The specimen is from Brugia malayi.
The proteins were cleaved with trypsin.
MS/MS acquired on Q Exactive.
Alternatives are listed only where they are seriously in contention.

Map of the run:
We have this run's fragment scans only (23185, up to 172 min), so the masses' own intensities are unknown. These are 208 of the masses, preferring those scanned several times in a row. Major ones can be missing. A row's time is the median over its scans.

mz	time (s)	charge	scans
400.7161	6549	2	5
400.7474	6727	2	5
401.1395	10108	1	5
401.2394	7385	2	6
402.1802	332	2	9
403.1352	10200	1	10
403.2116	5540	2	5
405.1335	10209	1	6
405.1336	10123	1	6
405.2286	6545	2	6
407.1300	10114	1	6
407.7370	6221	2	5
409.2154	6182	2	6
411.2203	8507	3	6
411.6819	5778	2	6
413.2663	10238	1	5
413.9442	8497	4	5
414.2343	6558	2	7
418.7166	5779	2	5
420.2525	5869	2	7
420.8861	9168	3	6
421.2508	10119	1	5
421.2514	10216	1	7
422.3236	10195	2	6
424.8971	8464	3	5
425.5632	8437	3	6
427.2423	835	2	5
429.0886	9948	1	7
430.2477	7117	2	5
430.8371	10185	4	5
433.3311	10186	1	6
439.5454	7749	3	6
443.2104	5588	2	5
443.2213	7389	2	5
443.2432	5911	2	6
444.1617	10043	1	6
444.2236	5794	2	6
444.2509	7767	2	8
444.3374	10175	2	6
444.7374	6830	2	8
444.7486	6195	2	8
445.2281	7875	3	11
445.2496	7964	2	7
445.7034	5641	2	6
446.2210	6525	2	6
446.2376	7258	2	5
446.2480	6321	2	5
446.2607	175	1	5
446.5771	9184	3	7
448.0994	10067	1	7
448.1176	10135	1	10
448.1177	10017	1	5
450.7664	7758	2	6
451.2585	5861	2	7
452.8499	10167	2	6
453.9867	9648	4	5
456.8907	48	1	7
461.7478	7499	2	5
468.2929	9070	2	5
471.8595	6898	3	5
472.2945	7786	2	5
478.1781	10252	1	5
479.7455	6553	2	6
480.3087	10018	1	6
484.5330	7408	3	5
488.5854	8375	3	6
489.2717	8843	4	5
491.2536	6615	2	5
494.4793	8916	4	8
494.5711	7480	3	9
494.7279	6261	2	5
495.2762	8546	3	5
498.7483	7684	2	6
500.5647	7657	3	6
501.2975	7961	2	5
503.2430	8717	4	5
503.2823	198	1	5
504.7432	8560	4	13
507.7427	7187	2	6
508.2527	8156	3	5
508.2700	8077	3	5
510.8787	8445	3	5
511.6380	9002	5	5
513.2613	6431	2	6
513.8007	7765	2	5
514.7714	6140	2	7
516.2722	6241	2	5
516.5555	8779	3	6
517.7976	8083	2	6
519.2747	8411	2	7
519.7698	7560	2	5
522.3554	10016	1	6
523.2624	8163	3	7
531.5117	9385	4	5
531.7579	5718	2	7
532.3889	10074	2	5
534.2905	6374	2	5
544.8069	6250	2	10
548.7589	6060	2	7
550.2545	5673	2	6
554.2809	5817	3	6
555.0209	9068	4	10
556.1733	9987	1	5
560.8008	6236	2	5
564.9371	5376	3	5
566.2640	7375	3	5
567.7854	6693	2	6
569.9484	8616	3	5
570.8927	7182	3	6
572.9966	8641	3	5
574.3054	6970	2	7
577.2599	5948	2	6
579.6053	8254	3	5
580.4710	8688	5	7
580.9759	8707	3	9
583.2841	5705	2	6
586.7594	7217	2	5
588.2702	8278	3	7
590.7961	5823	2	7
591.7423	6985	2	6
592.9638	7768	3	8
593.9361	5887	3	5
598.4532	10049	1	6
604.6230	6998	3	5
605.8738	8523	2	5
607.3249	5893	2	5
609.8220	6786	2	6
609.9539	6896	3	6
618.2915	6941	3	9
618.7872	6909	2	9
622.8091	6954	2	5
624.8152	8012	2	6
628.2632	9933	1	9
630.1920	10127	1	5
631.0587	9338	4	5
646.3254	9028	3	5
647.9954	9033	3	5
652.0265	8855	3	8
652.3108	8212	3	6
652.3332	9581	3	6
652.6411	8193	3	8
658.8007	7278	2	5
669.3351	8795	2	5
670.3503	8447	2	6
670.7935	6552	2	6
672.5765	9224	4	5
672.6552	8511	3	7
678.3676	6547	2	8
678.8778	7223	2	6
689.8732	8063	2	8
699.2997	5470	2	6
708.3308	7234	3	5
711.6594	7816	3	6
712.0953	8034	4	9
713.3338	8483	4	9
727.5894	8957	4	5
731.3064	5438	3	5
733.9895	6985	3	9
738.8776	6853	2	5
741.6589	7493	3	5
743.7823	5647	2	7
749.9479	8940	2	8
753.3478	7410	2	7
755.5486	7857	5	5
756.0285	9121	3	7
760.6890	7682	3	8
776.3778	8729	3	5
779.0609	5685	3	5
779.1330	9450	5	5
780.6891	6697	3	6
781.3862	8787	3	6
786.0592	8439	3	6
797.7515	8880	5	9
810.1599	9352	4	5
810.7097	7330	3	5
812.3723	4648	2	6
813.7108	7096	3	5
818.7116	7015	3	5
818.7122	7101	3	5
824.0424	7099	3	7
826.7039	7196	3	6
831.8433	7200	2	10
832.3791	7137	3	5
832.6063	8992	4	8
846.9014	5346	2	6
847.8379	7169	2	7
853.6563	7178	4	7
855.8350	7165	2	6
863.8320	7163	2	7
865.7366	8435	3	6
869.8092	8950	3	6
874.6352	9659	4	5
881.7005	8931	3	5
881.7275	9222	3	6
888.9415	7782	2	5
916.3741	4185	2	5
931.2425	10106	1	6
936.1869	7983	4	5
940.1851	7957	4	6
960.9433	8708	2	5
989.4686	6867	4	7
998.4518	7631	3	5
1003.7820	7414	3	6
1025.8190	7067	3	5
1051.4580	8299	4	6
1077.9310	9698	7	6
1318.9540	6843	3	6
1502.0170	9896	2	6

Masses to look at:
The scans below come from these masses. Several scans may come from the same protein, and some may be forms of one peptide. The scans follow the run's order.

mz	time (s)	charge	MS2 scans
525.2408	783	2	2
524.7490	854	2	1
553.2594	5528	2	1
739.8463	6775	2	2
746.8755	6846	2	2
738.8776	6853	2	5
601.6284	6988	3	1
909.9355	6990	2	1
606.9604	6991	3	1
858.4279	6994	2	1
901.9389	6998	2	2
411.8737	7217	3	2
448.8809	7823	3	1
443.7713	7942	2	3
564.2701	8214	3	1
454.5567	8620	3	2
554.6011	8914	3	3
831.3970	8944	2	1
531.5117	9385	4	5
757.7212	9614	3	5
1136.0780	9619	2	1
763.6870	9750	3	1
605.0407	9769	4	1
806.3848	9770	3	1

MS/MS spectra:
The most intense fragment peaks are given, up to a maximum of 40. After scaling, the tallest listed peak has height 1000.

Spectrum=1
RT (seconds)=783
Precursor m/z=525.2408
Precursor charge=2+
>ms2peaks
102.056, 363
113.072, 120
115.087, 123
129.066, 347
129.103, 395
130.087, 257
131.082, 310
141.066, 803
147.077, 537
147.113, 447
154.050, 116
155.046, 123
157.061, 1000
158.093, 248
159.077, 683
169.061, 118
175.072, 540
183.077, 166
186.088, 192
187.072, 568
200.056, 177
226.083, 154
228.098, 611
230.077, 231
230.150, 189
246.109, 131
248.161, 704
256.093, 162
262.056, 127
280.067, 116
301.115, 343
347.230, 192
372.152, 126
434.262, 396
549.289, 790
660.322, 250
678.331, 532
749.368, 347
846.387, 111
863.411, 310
Matched peaks:
102.056	E immonium
129.103	y1-H2O
130.087	y1-NH3
147.113	y1
158.093	internal-NA-CO
159.077	a2
169.061	b2-H2O
186.088	internal-NA
187.072	b2
230.077	internal-DN
230.150	y2-H2O
248.161	y2
301.115	b3
347.230	y3
372.152	b4
434.262	y4
549.289	y5
660.322	y6-H2O
678.331	y6
749.368	y7
846.387	y8-NH3
863.411	y8
Possible peptides:
  ADNAEN(deam)SVTK (99%)

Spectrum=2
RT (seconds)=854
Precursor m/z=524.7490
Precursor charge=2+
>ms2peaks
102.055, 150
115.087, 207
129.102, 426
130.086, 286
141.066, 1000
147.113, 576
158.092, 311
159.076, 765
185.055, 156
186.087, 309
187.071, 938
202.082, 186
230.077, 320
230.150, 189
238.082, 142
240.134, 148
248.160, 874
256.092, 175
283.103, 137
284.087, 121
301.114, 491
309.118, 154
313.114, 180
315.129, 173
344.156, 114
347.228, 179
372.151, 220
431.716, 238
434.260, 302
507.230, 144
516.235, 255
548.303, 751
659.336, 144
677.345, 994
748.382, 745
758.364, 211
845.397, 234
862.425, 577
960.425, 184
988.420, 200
Relative to scan 1, this peptide measures about 0.98 Da lighter. Shared peaks include that scan's b2, b3, b4, y1, y2, y3 and y4. Moved by the same mass: that scan's y5 to 548.303, y6 to 677.345, y7 to 748.382, y8 to 862.425.
Matched peaks:
102.055	E immonium
129.102	y1-H2O
130.086	y1-NH3
147.113	y1
158.092	internal-NA-CO
159.076	a2
186.087	internal-NA
187.071	b2
202.082	internal-NS
230.077	internal-DN
230.150	y2-H2O
248.160	y2
283.103	b3-H2O
284.087	b3-NH3
301.114	b3
315.129	internal-NAE
344.156	a4
347.228	y3
372.151	b4
431.716	y8++
434.260	y4
516.235	parent-NH3++
548.303	y5
659.336	y6-H2O
677.345	y6
748.382	y7
845.397	y8-NH3
862.425	y8
960.425	y9-NH3
Possible peptides:
  ADNAENSVTK (99%)

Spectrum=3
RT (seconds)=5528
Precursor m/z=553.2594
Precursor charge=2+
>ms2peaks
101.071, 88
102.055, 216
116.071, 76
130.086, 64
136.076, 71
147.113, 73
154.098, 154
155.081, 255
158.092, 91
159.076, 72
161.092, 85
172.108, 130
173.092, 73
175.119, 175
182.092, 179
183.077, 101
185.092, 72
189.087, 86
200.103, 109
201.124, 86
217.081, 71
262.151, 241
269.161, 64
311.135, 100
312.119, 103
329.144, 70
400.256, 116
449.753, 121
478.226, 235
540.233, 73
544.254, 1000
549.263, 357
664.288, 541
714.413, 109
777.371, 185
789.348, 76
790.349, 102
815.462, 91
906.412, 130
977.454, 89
Matched peaks:
101.071	a1
102.055	E immonium
158.092	y1-NH3
159.076	internal-AS
172.108	a2
175.119	y1
182.092	b2-H2O
183.077	b2-NH3
189.087	internal-SE-CO
200.103	b2
217.081	internal-SE
262.151	y2
311.135	b3-H2O
312.119	b3-NH3
329.144	b3
478.226	y4
540.233	b5-NH3
544.254	parent-H2O++
549.263	y5
664.288	y6
777.371	y7
906.412	y8
977.454	y9
Possible peptides:
  QAELDASESR (99%)

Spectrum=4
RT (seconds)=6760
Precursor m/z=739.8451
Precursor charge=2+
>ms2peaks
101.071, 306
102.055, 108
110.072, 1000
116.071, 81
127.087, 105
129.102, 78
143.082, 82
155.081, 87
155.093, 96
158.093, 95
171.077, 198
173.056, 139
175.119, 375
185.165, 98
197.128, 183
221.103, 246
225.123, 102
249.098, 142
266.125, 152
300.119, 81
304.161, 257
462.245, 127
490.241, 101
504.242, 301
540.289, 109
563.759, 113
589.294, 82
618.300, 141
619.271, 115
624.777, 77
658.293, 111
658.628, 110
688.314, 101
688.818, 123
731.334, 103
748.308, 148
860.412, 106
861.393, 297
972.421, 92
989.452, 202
Matched peaks:
101.071	Q immonium
102.055	E immonium
110.072	H immonium
158.093	y1-NH3
175.119	y1
197.128	a2
225.123	b2
266.125	internal-QH
304.161	y2
462.245	a4
490.241	b4
504.242	y4
563.759	y9++
618.300	b5
619.271	y5
731.334	parent-NH3++
748.308	y6
861.393	y7
972.421	y8-NH3
989.452	y8
Possible peptides:
  (pyro)-QIQHQLEDAEER (99%)

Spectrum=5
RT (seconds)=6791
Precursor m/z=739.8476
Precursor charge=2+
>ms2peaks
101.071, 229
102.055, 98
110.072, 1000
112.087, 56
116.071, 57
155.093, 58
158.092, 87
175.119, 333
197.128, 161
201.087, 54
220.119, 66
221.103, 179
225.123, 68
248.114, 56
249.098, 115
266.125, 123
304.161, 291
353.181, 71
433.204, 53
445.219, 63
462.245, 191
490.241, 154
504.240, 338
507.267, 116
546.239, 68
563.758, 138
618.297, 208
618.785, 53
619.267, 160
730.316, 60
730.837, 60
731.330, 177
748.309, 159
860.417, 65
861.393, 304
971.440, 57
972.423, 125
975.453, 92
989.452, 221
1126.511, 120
The same precursor as scan 4. Shared peaks include scan 4's y1, y2, y4, y5, y6, y7, y8 and y9++.
Matched peaks:
101.071	Q immonium
102.055	E immonium
110.072	H immonium
112.087	R-NH3 immonium
158.092	y1-NH3
175.119	y1
197.128	a2
201.087	internal-AE
225.123	b2
266.125	internal-QH
304.161	y2
353.181	b3
433.204	y3
462.245	a4
490.241	b4
504.240	y4
507.267	internal-IQHQ
563.758	y9++
618.297	b5
618.785	y10-H2O++
619.267	y5
730.837	parent-H2O++
731.330	parent-NH3++
748.309	y6
860.417	b7
861.393	y7
971.440	y8-H2O
972.423	y8-NH3
975.453	b8
989.452	y8
1126.511	y9
Possible peptides:
  (pyro)-QIQHQLEDAEER (99%)

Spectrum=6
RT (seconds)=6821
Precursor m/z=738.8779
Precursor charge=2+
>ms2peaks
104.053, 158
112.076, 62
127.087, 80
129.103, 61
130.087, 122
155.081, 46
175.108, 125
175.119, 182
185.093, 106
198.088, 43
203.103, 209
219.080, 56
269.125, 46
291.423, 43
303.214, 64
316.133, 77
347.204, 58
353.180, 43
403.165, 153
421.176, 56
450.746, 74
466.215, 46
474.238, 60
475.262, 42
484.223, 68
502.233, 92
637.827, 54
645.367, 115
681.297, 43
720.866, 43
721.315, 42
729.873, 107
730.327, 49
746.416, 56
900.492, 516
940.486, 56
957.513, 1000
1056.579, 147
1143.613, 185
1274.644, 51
Matched peaks:
104.053	M immonium
127.087	internal-GP-CO
155.081	internal-GP
175.108	a2
175.119	y1
185.093	b2-H2O
203.103	b2
219.080	internal-MS
316.133	b3-H2O
347.204	y3
403.165	b4-H2O
421.176	b4
450.746	y9++
475.262	y4
502.233	b5-H2O
637.827	y13++
645.367	y6
729.873	parent-H2O++
746.416	y7
900.492	y9
940.486	y10-NH3
957.513	y10
1056.579	y11
1143.613	y12
1274.644	y13
Possible peptides:
  TTMSVGPGTGLQATR (99%)

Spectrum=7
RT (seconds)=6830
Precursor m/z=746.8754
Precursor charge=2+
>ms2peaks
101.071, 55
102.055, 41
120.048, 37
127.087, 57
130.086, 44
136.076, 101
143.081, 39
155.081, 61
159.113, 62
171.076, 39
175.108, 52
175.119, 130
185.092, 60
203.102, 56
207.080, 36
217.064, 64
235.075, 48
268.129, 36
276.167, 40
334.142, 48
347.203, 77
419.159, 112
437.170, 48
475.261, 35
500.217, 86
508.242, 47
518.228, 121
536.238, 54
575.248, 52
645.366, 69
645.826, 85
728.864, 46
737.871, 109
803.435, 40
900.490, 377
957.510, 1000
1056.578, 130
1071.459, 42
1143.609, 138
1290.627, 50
Against scan 6, the neutral mass is about 16.00 Da heavier. Recurring here: that scan's y1, y3, y4, y6, y9, y10, y11 and y12. Moved by the same mass, divided by the ion's charge: scan 6's b4 to 437.170, y13++ to 645.826.
Matched peaks:
101.071	Q immonium
127.087	internal-GP-CO
155.081	internal-GP
175.108	a2
175.119	y1
185.092	b2-H2O
203.102	b2
207.080	internal-M(ox)S-CO
217.064	internal-M(ox)S-H2O
235.075	internal-M(ox)S
276.167	y2
334.142	internal-M(ox)SV
347.203	y3
419.159	b4-H2O
437.170	b4
475.261	y4
508.242	a5
518.228	b5-H2O
536.238	b5
575.248	b6-H2O
645.366	y6
645.826	y13++
737.871	parent-H2O++
803.435	y8
900.490	y9
957.510	y10
1056.578	y11
1143.609	y12
Possible peptides:
  TTM(ox)SVGPGTGLQATR (99%)

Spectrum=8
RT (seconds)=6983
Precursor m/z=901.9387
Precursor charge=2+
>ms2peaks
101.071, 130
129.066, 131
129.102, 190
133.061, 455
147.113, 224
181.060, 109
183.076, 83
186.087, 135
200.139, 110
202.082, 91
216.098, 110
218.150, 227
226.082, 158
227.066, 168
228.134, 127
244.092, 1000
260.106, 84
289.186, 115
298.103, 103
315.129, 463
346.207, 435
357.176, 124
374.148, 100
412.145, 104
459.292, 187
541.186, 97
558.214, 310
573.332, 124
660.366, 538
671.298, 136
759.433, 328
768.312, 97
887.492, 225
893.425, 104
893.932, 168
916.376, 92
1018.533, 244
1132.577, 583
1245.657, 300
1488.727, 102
Matched peaks:
101.071	Q immonium
129.066	internal-GA
129.102	y1-H2O
147.113	y1
186.087	internal-AN
200.139	y2-H2O
202.082	internal-SN
216.098	a2
218.150	y2
226.082	b2-H2O
227.066	b2-NH3
228.134	internal-LN
244.092	b2
260.106	internal-MQ
289.186	y3
298.103	b3-NH3
315.129	b3
346.207	y4
357.176	internal-NEL
374.148	internal-NMQ
412.145	b4-NH3
459.292	y5
541.186	b5-NH3
558.214	b5
573.332	y6
660.366	y7
671.298	b6
759.433	y8
768.312	b7-NH3
887.492	y9
893.425	parent-NH3++
893.932	parent-NH3++ isotope
916.376	b8
1018.533	y10
1132.577	y11
1245.657	y12
Possible peptides:
  DQANELNMQVSNLGAAK (99%)

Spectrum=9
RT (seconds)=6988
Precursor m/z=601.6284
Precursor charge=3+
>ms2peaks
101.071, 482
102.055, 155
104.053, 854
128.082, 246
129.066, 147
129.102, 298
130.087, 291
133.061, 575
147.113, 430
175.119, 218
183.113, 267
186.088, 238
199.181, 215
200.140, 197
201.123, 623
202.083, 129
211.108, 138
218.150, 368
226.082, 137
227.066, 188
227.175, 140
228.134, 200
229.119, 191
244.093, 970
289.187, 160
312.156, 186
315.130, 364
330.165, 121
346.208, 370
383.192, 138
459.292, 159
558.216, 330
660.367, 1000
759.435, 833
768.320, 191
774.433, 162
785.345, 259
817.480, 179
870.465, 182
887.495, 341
The same neutral mass as scan 8, at another charge and at about the same time. The peaks in common include scan 8's y1, y2, y3, y4, y5, y7, y8 and y9.
Matched peaks:
101.071	Q immonium
102.055	E immonium
104.053	M immonium
129.066	internal-GA
129.102	y1-H2O
130.087	y1-NH3
147.113	y1
186.088	internal-AN
200.140	y2-H2O
201.123	y2-NH3
202.083	internal-SN
218.150	y2
226.082	b2-H2O
227.066	b2-NH3
228.134	internal-LN
244.093	b2
289.187	y3
315.130	b3
346.208	y4
459.292	y5
558.216	b5
660.367	y7
759.435	y8
768.320	b7-NH3
785.345	b7
870.465	y9-NH3
887.495	y9
Possible peptides:
  DQANELNMQVSNLGAAK (99%)

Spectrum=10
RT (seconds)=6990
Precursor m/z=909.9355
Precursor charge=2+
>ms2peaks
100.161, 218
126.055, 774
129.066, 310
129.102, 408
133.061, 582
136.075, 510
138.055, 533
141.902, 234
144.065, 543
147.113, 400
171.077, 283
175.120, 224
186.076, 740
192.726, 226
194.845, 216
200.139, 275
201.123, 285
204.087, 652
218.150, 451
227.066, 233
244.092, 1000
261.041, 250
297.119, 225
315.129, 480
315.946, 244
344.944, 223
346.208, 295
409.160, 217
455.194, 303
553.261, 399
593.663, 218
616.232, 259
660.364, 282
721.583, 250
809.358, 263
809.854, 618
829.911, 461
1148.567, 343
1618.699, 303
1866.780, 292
Against scan 9, the neutral mass is about 15.99 Da heavier. Shared peaks include scan 9's b2, b3, y1, y2, y4 and y7.
Matched peaks:
129.102	y1-H2O
147.113	y1
200.139	y2-H2O
201.123	y2-NH3
218.150	y2
227.066	b2-NH3
244.092	b2
297.119	b3-H2O
315.129	b3
346.208	y4
660.364	y7
1148.567	y11
Possible peptides:
  DQANELNM(ox)QVSNLGAAK (90%)

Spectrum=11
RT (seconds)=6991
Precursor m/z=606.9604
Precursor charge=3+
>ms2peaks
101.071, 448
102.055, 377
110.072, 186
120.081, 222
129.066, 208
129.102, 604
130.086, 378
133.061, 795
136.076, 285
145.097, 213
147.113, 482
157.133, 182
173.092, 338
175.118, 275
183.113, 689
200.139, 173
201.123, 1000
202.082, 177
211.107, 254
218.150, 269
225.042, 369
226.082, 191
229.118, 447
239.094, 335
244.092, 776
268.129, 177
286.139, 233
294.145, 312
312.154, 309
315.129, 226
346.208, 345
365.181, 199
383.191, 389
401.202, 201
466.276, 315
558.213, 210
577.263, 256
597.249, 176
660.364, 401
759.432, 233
The same neutral mass as scan 10, in a different charge state and at about the same time. The peaks in common include that scan's b2, b3, y1, y2, y4 and y7.
Matched peaks:
101.071	Q immonium
102.055	E immonium
129.102	y1-H2O
130.086	y1-NH3
145.097	y3++
147.113	y1
200.139	y2-H2O
201.123	y2-NH3
218.150	y2
226.082	b2-H2O
244.092	b2
315.129	b3
346.208	y4
558.213	b5
660.364	y7
759.432	y8
Possible peptides:
  DQANELNM(ox)QVSNLGAAK (99%)

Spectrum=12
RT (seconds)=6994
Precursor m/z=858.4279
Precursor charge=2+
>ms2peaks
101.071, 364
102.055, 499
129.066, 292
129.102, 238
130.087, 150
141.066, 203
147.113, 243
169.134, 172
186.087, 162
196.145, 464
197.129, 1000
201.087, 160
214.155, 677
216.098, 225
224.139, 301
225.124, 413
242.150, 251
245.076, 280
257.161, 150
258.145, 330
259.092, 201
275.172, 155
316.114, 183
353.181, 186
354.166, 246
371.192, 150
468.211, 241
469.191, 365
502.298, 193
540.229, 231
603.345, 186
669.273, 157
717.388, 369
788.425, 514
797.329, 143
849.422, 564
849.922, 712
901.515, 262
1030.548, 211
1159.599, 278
Matched peaks:
101.071	a1
102.055	E immonium
129.102	y1-H2O
130.087	y1-NH3
147.113	y1
186.087	internal-AN
201.087	internal-AE
214.155	a2
216.098	internal-NT
224.139	b2-H2O
225.124	b2-NH3
242.150	b2
245.076	internal-ED
257.161	y2-H2O
258.145	y2-NH3
259.092	internal-EE
275.172	y2
316.114	internal-EDA
353.181	b3-H2O
354.166	b3-NH3
371.192	b3
468.211	b4-H2O
469.191	b4-NH3
502.298	y4
540.229	b5-NH3
603.345	y5
669.273	b6-NH3
717.388	y6
788.425	y7
797.329	b7-H2O
849.422	parent-H2O++
849.922	parent-NH3++
901.515	y8
1030.548	y9
1159.599	y10
Possible peptides:
  QLEDAEELANTNLQK (99%)

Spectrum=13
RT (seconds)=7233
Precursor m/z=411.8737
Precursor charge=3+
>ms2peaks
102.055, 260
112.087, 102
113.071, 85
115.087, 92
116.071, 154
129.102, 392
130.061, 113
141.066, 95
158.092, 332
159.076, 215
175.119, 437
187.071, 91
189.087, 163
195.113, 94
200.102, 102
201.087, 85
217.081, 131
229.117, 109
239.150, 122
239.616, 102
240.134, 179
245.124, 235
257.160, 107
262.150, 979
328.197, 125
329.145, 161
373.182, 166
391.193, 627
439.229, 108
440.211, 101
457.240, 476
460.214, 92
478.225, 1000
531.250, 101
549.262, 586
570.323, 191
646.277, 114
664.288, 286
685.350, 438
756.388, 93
Relative to scan 3, this peptide measures about 128.10 Da heavier. Shared peaks include that scan's y1, y2, y4, y5 and y6. Shifted by that mass: that scan's b2 to 328.197 (b3 here), b3 to 457.240 (b4 here).
Matched peaks:
102.055	E immonium
112.087	R-NH3 immonium
141.066	internal-AS-H2O
158.092	y1-NH3
159.076	internal-AS
175.119	y1
187.071	internal-DA
189.087	internal-SE-CO
200.102	internal-QA
201.087	internal-AE
217.081	internal-SE
229.117	internal-LD
239.150	b2-H2O
239.616	y4++
240.134	b2-NH3
245.124	y2-NH3
257.160	b2
262.150	y2
328.197	b3
329.145	internal-QAE
373.182	y3-H2O
391.193	y3
439.229	b4-H2O
440.211	b4-NH3
457.240	b4
460.214	y4-H2O
478.225	y4
531.250	y5-H2O
549.262	y5
570.323	b5
646.277	y6-H2O
664.288	y6
685.350	b6
756.388	b7
Possible peptides:
  KQAELDASESR (99%)

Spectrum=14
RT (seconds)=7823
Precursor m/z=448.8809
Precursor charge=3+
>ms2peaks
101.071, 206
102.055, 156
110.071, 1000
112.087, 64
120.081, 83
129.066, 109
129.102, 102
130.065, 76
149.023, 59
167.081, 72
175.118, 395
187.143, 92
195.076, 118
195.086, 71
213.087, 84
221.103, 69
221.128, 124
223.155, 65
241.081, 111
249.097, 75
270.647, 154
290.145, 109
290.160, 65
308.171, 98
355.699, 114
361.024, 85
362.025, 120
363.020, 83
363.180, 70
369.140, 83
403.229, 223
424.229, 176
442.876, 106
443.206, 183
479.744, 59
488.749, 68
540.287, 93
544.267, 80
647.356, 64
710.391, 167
Matched peaks:
101.071	Q immonium
102.055	E immonium
110.071	H immonium
112.087	R-NH3 immonium
175.118	y1
195.086	internal-HG
213.087	a2
241.081	b2
270.647	y4++
290.145	y2
308.171	internal-HGL
355.699	y6++
369.140	b3
403.229	y3
424.229	y7++
442.876	parent-H2O+++
443.206	parent-NH3+++
479.744	y8-H2O++
488.749	y8++
540.287	y4
544.267	y9-NH3++
710.391	y6
Possible peptides:
  (pyro)-QEQEHGLHIDR (99%)

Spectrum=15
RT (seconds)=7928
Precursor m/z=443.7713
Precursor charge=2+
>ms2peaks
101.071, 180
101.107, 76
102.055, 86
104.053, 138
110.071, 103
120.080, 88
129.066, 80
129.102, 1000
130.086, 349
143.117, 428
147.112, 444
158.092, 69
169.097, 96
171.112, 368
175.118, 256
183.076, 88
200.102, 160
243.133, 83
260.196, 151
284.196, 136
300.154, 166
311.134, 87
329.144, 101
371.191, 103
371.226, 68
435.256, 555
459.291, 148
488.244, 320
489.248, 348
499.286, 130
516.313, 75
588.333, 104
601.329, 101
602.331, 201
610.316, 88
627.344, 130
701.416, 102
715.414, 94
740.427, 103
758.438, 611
Matched peaks:
101.071	Q immonium
101.107	a1
102.055	E immonium
129.102	y1-H2O
130.086	y1-NH3
147.112	y1
169.097	b2-NH3
260.196	y2
300.154	internal-GLE
311.134	internal-EAQ-H2O
329.144	internal-EAQ
371.191	internal-GLEA
371.226	y3-NH3
435.256	parent-NH3++
459.291	y4
499.286	b5
588.333	y5
610.316	b6-NH3
627.344	b6
701.416	y6
740.427	b7
758.438	y7
Possible peptides:
  KGLEAQIK (99%)

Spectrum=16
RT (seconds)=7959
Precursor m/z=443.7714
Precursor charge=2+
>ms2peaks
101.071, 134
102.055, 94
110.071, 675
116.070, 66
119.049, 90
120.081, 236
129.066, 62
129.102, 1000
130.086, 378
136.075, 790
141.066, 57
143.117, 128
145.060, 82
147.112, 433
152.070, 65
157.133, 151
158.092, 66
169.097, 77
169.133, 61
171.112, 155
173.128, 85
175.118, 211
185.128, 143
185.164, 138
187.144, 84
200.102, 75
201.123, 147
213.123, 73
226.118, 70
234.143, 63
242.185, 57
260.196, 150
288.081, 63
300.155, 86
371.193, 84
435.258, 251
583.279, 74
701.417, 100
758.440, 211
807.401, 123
The same precursor as scan 15. Recurring here: that scan's y1, y2, y6 and y7.
Matched peaks:
101.071	Q immonium
102.055	E immonium
129.102	y1-H2O
130.086	y1-NH3
147.112	y1
169.097	b2-NH3
242.185	y2-H2O
260.196	y2
300.155	internal-GLE
371.193	internal-GLEA
435.258	parent-NH3++
701.417	y6
758.440	y7
Possible peptides:
  KGLEAQIK (99%)

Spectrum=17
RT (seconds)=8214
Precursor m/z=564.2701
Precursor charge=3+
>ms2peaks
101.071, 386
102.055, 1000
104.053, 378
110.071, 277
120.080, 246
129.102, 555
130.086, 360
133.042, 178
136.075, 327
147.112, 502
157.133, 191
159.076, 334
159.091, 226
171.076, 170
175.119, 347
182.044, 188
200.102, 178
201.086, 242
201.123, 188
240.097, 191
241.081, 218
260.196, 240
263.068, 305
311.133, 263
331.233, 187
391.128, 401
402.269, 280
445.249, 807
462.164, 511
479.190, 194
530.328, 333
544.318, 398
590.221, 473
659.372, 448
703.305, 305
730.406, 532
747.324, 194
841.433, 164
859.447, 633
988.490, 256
Matched peaks:
101.071	Q immonium
102.055	E immonium
104.053	M immonium
129.102	y1-H2O
130.086	y1-NH3
147.112	y1
200.102	internal-QA
201.086	internal-EA
260.196	y2
263.068	b2
331.233	y3
391.128	b3
402.269	y4
462.164	b4
530.328	y5
590.221	b5
659.372	y6
703.305	b6
730.406	y7
841.433	y8-H2O
859.447	y8
988.490	y9
Possible peptides:
  DM(ox)QAQLEEAEQAALK (99%)

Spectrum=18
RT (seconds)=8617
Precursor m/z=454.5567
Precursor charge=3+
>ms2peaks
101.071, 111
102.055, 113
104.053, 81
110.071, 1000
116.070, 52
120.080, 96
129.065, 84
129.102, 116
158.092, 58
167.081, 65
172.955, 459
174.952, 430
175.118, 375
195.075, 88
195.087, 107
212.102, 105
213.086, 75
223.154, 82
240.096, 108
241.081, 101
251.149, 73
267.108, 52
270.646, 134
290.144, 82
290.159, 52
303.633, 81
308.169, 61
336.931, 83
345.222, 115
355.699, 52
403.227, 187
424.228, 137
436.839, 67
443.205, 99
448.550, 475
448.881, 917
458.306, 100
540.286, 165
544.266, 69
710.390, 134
Relative to scan 14, the neutral mass is about 17.03 Da heavier. Shared peaks include scan 14's y1, y2, y3, y4, y4++, y6, y6++ and y7++.
Matched peaks:
101.071	a1
102.055	E immonium
110.071	H immonium
158.092	y1-NH3
175.118	y1
195.087	internal-HG
223.154	internal-LH-CO
240.096	b2-H2O
241.081	b2-NH3
251.149	internal-LH
267.108	internal-EH
270.646	y4++
290.144	y2
308.169	internal-HGL
355.699	y6++
403.227	y3
424.228	y7++
448.550	parent-H2O+++
448.881	parent-NH3+++
540.286	y4
544.266	y9-NH3++
710.390	y6
Possible peptides:
  QEQEHGLHIDR (99%)

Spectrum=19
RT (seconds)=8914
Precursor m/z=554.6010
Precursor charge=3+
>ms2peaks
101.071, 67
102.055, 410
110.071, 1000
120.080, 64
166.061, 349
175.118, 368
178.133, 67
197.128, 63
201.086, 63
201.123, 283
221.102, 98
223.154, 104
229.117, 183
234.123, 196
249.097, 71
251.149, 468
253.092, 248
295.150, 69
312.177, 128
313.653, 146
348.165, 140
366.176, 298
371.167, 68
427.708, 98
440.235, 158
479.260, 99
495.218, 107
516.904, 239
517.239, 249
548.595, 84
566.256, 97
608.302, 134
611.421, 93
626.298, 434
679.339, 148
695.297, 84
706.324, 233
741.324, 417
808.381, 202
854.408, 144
Matched peaks:
101.071	Q immonium
102.055	E immonium
110.071	H immonium
175.118	y1
201.086	internal-EA
201.123	internal-DL-CO
223.154	a2
229.117	internal-DL
251.149	b2
253.092	internal-HD
295.150	y2-NH3
312.177	y2
313.653	y5++
348.165	b3-H2O
366.176	b3
371.167	y6++
427.708	y7++
440.235	y3
479.260	b4
495.218	internal-HDLE
516.904	y13+++
517.239	y13+++ isotope
548.595	parent-H2O+++
608.302	b5
626.298	y5
679.339	b6
706.324	y12++
741.324	y6
808.381	b7
854.408	y7
Possible peptides:
  IHDLEAELDGEQHR (99%)

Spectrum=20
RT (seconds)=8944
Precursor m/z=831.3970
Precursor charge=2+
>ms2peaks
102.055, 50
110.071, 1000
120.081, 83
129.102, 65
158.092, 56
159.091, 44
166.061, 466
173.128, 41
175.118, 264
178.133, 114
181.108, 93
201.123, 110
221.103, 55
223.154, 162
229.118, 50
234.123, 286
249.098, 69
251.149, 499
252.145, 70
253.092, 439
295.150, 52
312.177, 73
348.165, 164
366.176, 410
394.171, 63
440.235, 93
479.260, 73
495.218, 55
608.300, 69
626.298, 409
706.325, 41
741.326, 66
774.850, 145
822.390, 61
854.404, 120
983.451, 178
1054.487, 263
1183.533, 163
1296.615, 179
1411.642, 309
Same neutral mass as scan 19, in a different charge state. Shared peaks include that scan's b5, y1, y2, y3, y5, y6, y7 and y12++.
Matched peaks:
102.055	E immonium
110.071	H immonium
158.092	y1-NH3
175.118	y1
201.123	internal-DL-CO
223.154	a2
229.118	internal-DL
251.149	b2
253.092	internal-HD
295.150	y2-NH3
312.177	y2
348.165	b3-H2O
366.176	b3
440.235	y3
479.260	b4
495.218	internal-HDLE
608.300	b5
626.298	y5
706.325	y12++
741.326	y6
774.850	y13++
822.390	parent-H2O++
854.404	y7
983.451	y8
1054.487	y9
1183.533	y10
1296.615	y11
1411.642	y12
Possible peptides:
  IHDLEAELDGEQHR (99%)

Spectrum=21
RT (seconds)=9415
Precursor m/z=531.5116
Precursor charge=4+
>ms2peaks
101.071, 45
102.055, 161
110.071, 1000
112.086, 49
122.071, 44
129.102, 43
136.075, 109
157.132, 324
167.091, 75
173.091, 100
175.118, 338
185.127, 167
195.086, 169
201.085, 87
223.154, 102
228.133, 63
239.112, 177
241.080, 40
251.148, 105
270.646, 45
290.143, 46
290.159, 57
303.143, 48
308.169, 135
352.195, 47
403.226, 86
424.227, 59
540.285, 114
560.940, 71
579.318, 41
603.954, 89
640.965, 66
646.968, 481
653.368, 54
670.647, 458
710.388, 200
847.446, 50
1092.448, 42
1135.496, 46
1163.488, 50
Against scan 18, the neutral mass is about 761.37 Da heavier. The peaks in common include scan 18's y1, y2, y3, y4, y4++, y6 and y7++.
Matched peaks:
101.071	Q immonium
102.055	E immonium
110.071	H immonium
112.086	R-NH3 immonium
136.075	Y immonium
157.132	a2
167.091	internal-HG-CO
173.091	internal-AE-CO
175.118	y1
185.127	b2
195.086	internal-HG
201.085	internal-AE
223.154	internal-LH-CO
251.148	internal-LH
270.646	y4++
290.143	y2
308.169	internal-HGL
403.226	y3
424.227	y7++
540.285	y4
560.940	y13+++
603.954	y14+++
646.968	y15+++
653.368	y5
670.647	y16+++
710.388	y6
847.446	y7
Possible peptides:
  LAEEYRQEQEHGLHIDR (99%)

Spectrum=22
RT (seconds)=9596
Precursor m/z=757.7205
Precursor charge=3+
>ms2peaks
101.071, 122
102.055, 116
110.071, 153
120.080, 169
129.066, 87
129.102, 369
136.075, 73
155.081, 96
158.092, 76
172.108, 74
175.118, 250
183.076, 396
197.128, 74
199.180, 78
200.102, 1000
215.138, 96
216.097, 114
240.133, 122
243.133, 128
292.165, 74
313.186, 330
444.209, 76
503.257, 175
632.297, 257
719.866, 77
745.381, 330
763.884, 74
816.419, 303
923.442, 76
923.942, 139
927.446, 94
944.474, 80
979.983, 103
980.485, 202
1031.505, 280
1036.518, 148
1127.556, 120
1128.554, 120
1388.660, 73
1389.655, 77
Matched peaks:
101.071	Q immonium
102.055	E immonium
158.092	y1-NH3
172.108	a2
175.118	y1
183.076	b2-NH3
200.102	b2
215.138	internal-LE-CO
216.097	internal-SQ
243.133	internal-LE
313.186	b3
444.209	internal-AEKD
503.257	y4
632.297	y5
745.381	y6
763.884	b14++
816.419	y7
923.442	y16++
923.942	y16++ isotope
927.446	y8-NH3
944.474	y8
979.983	y17++
980.485	y17++ isotope
1031.505	y9
1036.518	y18++
1127.556	b10
1128.554	b10 isotope
1388.660	y12
1389.655	y12 isotope
Possible peptides:
  AQILEAEKDEISQALEQAER (99%)

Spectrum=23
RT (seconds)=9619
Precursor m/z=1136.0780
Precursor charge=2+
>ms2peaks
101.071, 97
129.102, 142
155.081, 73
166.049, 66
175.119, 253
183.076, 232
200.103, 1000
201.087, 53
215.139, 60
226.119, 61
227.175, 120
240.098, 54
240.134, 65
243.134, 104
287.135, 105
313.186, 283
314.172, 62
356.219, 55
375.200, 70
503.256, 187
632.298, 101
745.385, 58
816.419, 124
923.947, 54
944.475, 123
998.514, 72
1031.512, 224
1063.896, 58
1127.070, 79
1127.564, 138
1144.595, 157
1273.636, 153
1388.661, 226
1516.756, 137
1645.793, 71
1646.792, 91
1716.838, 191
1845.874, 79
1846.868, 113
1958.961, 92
Same neutral mass as scan 22, in a different charge state and at about the same time. The peaks in common include scan 22's y1, y4, y5, y6, y7, y8, y9 and y12.
Matched peaks:
101.071	Q immonium
175.119	y1
183.076	b2-NH3
200.103	b2
201.087	internal-EA
215.139	internal-LE-CO
227.175	internal-IL
243.134	internal-LE
287.135	y2-NH3
313.186	b3
314.172	internal-LEA
356.219	internal-ILE
375.200	y3
503.256	y4
632.298	y5
745.385	y6
816.419	y7
944.475	y8
998.514	b9
1031.512	y9
1127.070	parent-H2O++
1127.564	b10
1144.595	y10
1273.636	y11
1388.661	y12
1516.756	y13
1645.793	y14
1646.792	y14 isotope
1716.838	y15
1845.874	y16
1846.868	y16 isotope
1958.961	y17
Possible peptides:
  AQILEAEKDEISQALEQAER (99%)

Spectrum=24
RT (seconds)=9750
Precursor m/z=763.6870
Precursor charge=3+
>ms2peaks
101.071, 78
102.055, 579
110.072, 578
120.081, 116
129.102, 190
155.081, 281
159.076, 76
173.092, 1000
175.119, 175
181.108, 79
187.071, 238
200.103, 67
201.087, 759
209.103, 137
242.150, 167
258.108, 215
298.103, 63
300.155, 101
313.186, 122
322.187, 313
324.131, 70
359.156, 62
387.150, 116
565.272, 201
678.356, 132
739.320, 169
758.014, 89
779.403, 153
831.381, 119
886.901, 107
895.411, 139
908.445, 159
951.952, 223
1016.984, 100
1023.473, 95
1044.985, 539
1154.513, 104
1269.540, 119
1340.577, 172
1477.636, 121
Matched peaks:
101.071	Q immonium
102.055	E immonium
110.072	H immonium
120.081	F immonium
159.076	internal-EG-CO
173.092	a2
175.119	y1
181.108	internal-HA-CO
187.071	internal-EG
200.103	internal-QA
201.087	b2
209.103	internal-HA
242.150	internal-LQ
258.108	b3
300.155	internal-GEL
313.186	internal-LQA
322.187	y2
324.131	internal-HAD
359.156	a4
387.150	b4
565.272	y4
678.356	y5
739.320	y12++
758.014	parent-NH3+++
779.403	y6
831.381	y14++
886.901	y15-NH3++
895.411	y15++
908.445	y7
951.952	y16++
1023.473	y8
1044.985	y18++
1154.513	y9
1269.540	y10
1340.577	y11
1477.636	y12
Possible peptides:
  AEGELQAIHADMDETLNEFR (99%)

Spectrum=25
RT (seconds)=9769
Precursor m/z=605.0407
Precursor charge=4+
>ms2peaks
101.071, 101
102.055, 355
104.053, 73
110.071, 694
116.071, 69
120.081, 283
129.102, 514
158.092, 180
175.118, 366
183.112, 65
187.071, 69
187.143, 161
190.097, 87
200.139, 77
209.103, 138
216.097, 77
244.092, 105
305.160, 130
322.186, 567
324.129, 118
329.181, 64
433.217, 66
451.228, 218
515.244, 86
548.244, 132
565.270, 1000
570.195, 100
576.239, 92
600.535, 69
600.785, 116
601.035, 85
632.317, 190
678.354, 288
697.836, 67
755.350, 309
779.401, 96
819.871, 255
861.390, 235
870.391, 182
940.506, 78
Compared with scan 24, this peptide measures about 128.09 Da heavier. Recurring here: scan 24's y1, y2, y4, y5 and y6. Shifted by that mass: that scan's b2 to 329.181 (b3 here), b4 to 515.244 (b5 here).
Matched peaks:
101.071	Q immonium
102.055	E immonium
104.053	M immonium
110.071	H immonium
120.081	F immonium
158.092	y1-NH3
175.118	y1
183.112	b2-NH3
187.071	internal-EG
200.139	b2
209.103	internal-HA
216.097	internal-NE-CO
244.092	internal-NE
305.160	y2-NH3
322.186	y2
324.129	internal-HAD
329.181	b3
433.217	y3-H2O
451.228	y3
515.244	b5
548.244	y4-NH3
565.270	y4
600.535	parent-H2O++++
600.785	parent-NH3++++
601.035	parent-NH3++++ isotope
632.317	b12++
678.354	y5
697.836	b13++
755.350	b14++
779.401	y6
819.871	b15++
861.390	b16-H2O++
870.391	b16++
940.506	b9
Possible peptides:
  KAEGELQAIHADMDETLNEFR (99%)

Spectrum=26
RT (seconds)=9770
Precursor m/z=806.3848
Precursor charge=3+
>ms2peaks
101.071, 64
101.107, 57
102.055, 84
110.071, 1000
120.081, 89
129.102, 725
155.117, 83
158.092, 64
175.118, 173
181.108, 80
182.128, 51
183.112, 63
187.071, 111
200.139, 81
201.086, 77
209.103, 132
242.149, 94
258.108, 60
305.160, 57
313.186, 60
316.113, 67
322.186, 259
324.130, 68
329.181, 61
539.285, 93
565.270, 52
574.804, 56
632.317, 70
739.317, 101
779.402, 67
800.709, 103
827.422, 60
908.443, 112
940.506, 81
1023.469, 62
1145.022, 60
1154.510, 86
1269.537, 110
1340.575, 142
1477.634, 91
The same neutral mass as scan 25, at another charge and at about the same time. Shared peaks include that scan's b2, b3, b9, b12++, y1, y2, y4 and y6.
Matched peaks:
101.071	Q immonium
101.107	a1
102.055	E immonium
110.071	H immonium
120.081	F immonium
158.092	y1-NH3
175.118	y1
181.108	internal-HA-CO
182.128	b2-H2O
183.112	b2-NH3
187.071	internal-EG
200.139	b2
201.086	internal-AE
209.103	internal-HA
242.149	internal-LQ
258.108	internal-AEG
305.160	y2-NH3
313.186	internal-LQA
316.113	internal-EGE
322.186	y2
324.130	internal-HAD
329.181	b3
539.285	b10++
565.270	y4
574.804	b11++
632.317	b12++
739.317	y12++
779.402	y6
800.709	parent-NH3+++
827.422	b8
908.443	y7
940.506	b9
1023.469	y8
1145.022	y20++
1154.510	y9
1269.537	y10
1340.575	y11
1477.634	y12
Possible peptides:
  KAEGELQAIHADMDETLNEFR (99%)

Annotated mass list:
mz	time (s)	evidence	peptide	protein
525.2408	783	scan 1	ADNAEN(deam)SVTK	Myosin heavy chain B (MHC B), putative (A0A4E9FJB5)
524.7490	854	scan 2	ADNAENSVTK	Myosin heavy chain B (MHC B), putative (A0A4E9FJB5)
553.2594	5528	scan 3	QAELDASESR	Myosin heavy chain B (MHC B), putative (A0A4E9FJB5)
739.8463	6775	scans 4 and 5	(pyro)-QIQHQLEDAEER	Myosin heavy chain B (MHC B), putative (A0A4E9FJB5)
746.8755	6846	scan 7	TTM(ox)SVGPGTGLQATR	Myosin heavy chain B (MHC B), putative (A0A4E9FJB5)
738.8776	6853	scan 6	TTMSVGPGTGLQATR	Myosin heavy chain B (MHC B), putative (A0A4E9FJB5)
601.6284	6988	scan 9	DQANELNMQVSNLGAAK	Myosin heavy chain B (MHC B), putative (A0A4E9FJB5)
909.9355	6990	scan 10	DQANELNM(ox)QVSNLGAAK	Myosin heavy chain B (MHC B), putative (A0A4E9FJB5)
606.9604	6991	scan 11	DQANELNM(ox)QVSNLGAAK	Myosin heavy chain B (MHC B), putative (A0A4E9FJB5)
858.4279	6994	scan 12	QLEDAEELANTNLQK	Myosin heavy chain B (MHC B), putative (A0A4E9FJB5)
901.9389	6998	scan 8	DQANELNMQVSNLGAAK	Myosin heavy chain B (MHC B), putative (A0A4E9FJB5)
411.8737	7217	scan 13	KQAELDASESR	Myosin heavy chain B (MHC B), putative (A0A4E9FJB5)
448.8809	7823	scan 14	(pyro)-QEQEHGLHIDR	Myosin heavy chain B (MHC B), putative (A0A4E9FJB5)
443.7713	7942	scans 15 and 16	KGLEAQIK	Myosin heavy chain B (MHC B), putative (A0A4E9FJB5)
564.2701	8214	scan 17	DM(ox)QAQLEEAEQAALK	Myosin heavy chain B (MHC B), putative (A0A4E9FJB5)
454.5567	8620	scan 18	QEQEHGLHIDR	Myosin heavy chain B (MHC B), putative (A0A4E9FJB5)
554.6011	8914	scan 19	IHDLEAELDGEQHR	Myosin heavy chain B (MHC B), putative (A0A4E9FJB5)
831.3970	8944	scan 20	IHDLEAELDGEQHR	Myosin heavy chain B (MHC B), putative (A0A4E9FJB5)
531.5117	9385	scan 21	LAEEYRQEQEHGLHIDR	Myosin heavy chain B (MHC B), putative (A0A4E9FJB5)
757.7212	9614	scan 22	AQILEAEKDEISQALEQAER	Myosin heavy chain B (MHC B), putative (A0A4E9FJB5)
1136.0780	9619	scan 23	AQILEAEKDEISQALEQAER	Myosin heavy chain B (MHC B), putative (A0A4E9FJB5)
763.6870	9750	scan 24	AEGELQAIHADMDETLNEFR	Myosin heavy chain B (MHC B), putative (A0A4E9FJB5)
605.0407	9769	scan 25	KAEGELQAIHADMDETLNEFR	Myosin heavy chain B (MHC B), putative (A0A4E9FJB5)
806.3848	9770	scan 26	KAEGELQAIHADMDETLNEFR	Myosin heavy chain B (MHC B), putative (A0A4E9FJB5)

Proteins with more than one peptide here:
- Scans 1, 2, 3, 4, 5, 6, 7, 8, 9, 10, 11, 12, 13, 14, 15, 16, 17, 18, 19, 20, 21, 22, 23, 24, 25 and 26: 15 peptides of Myosin heavy chain B (MHC B), putative (Bm3307, A0A4E9FJB5). These scans cover residues 1692-1711, 1714-1741, 1743-1763, 1779-1795, 1798-1820, 1833-1846, 1895-1909, 1912-1933 and 1940-1954 of its 1970 residues.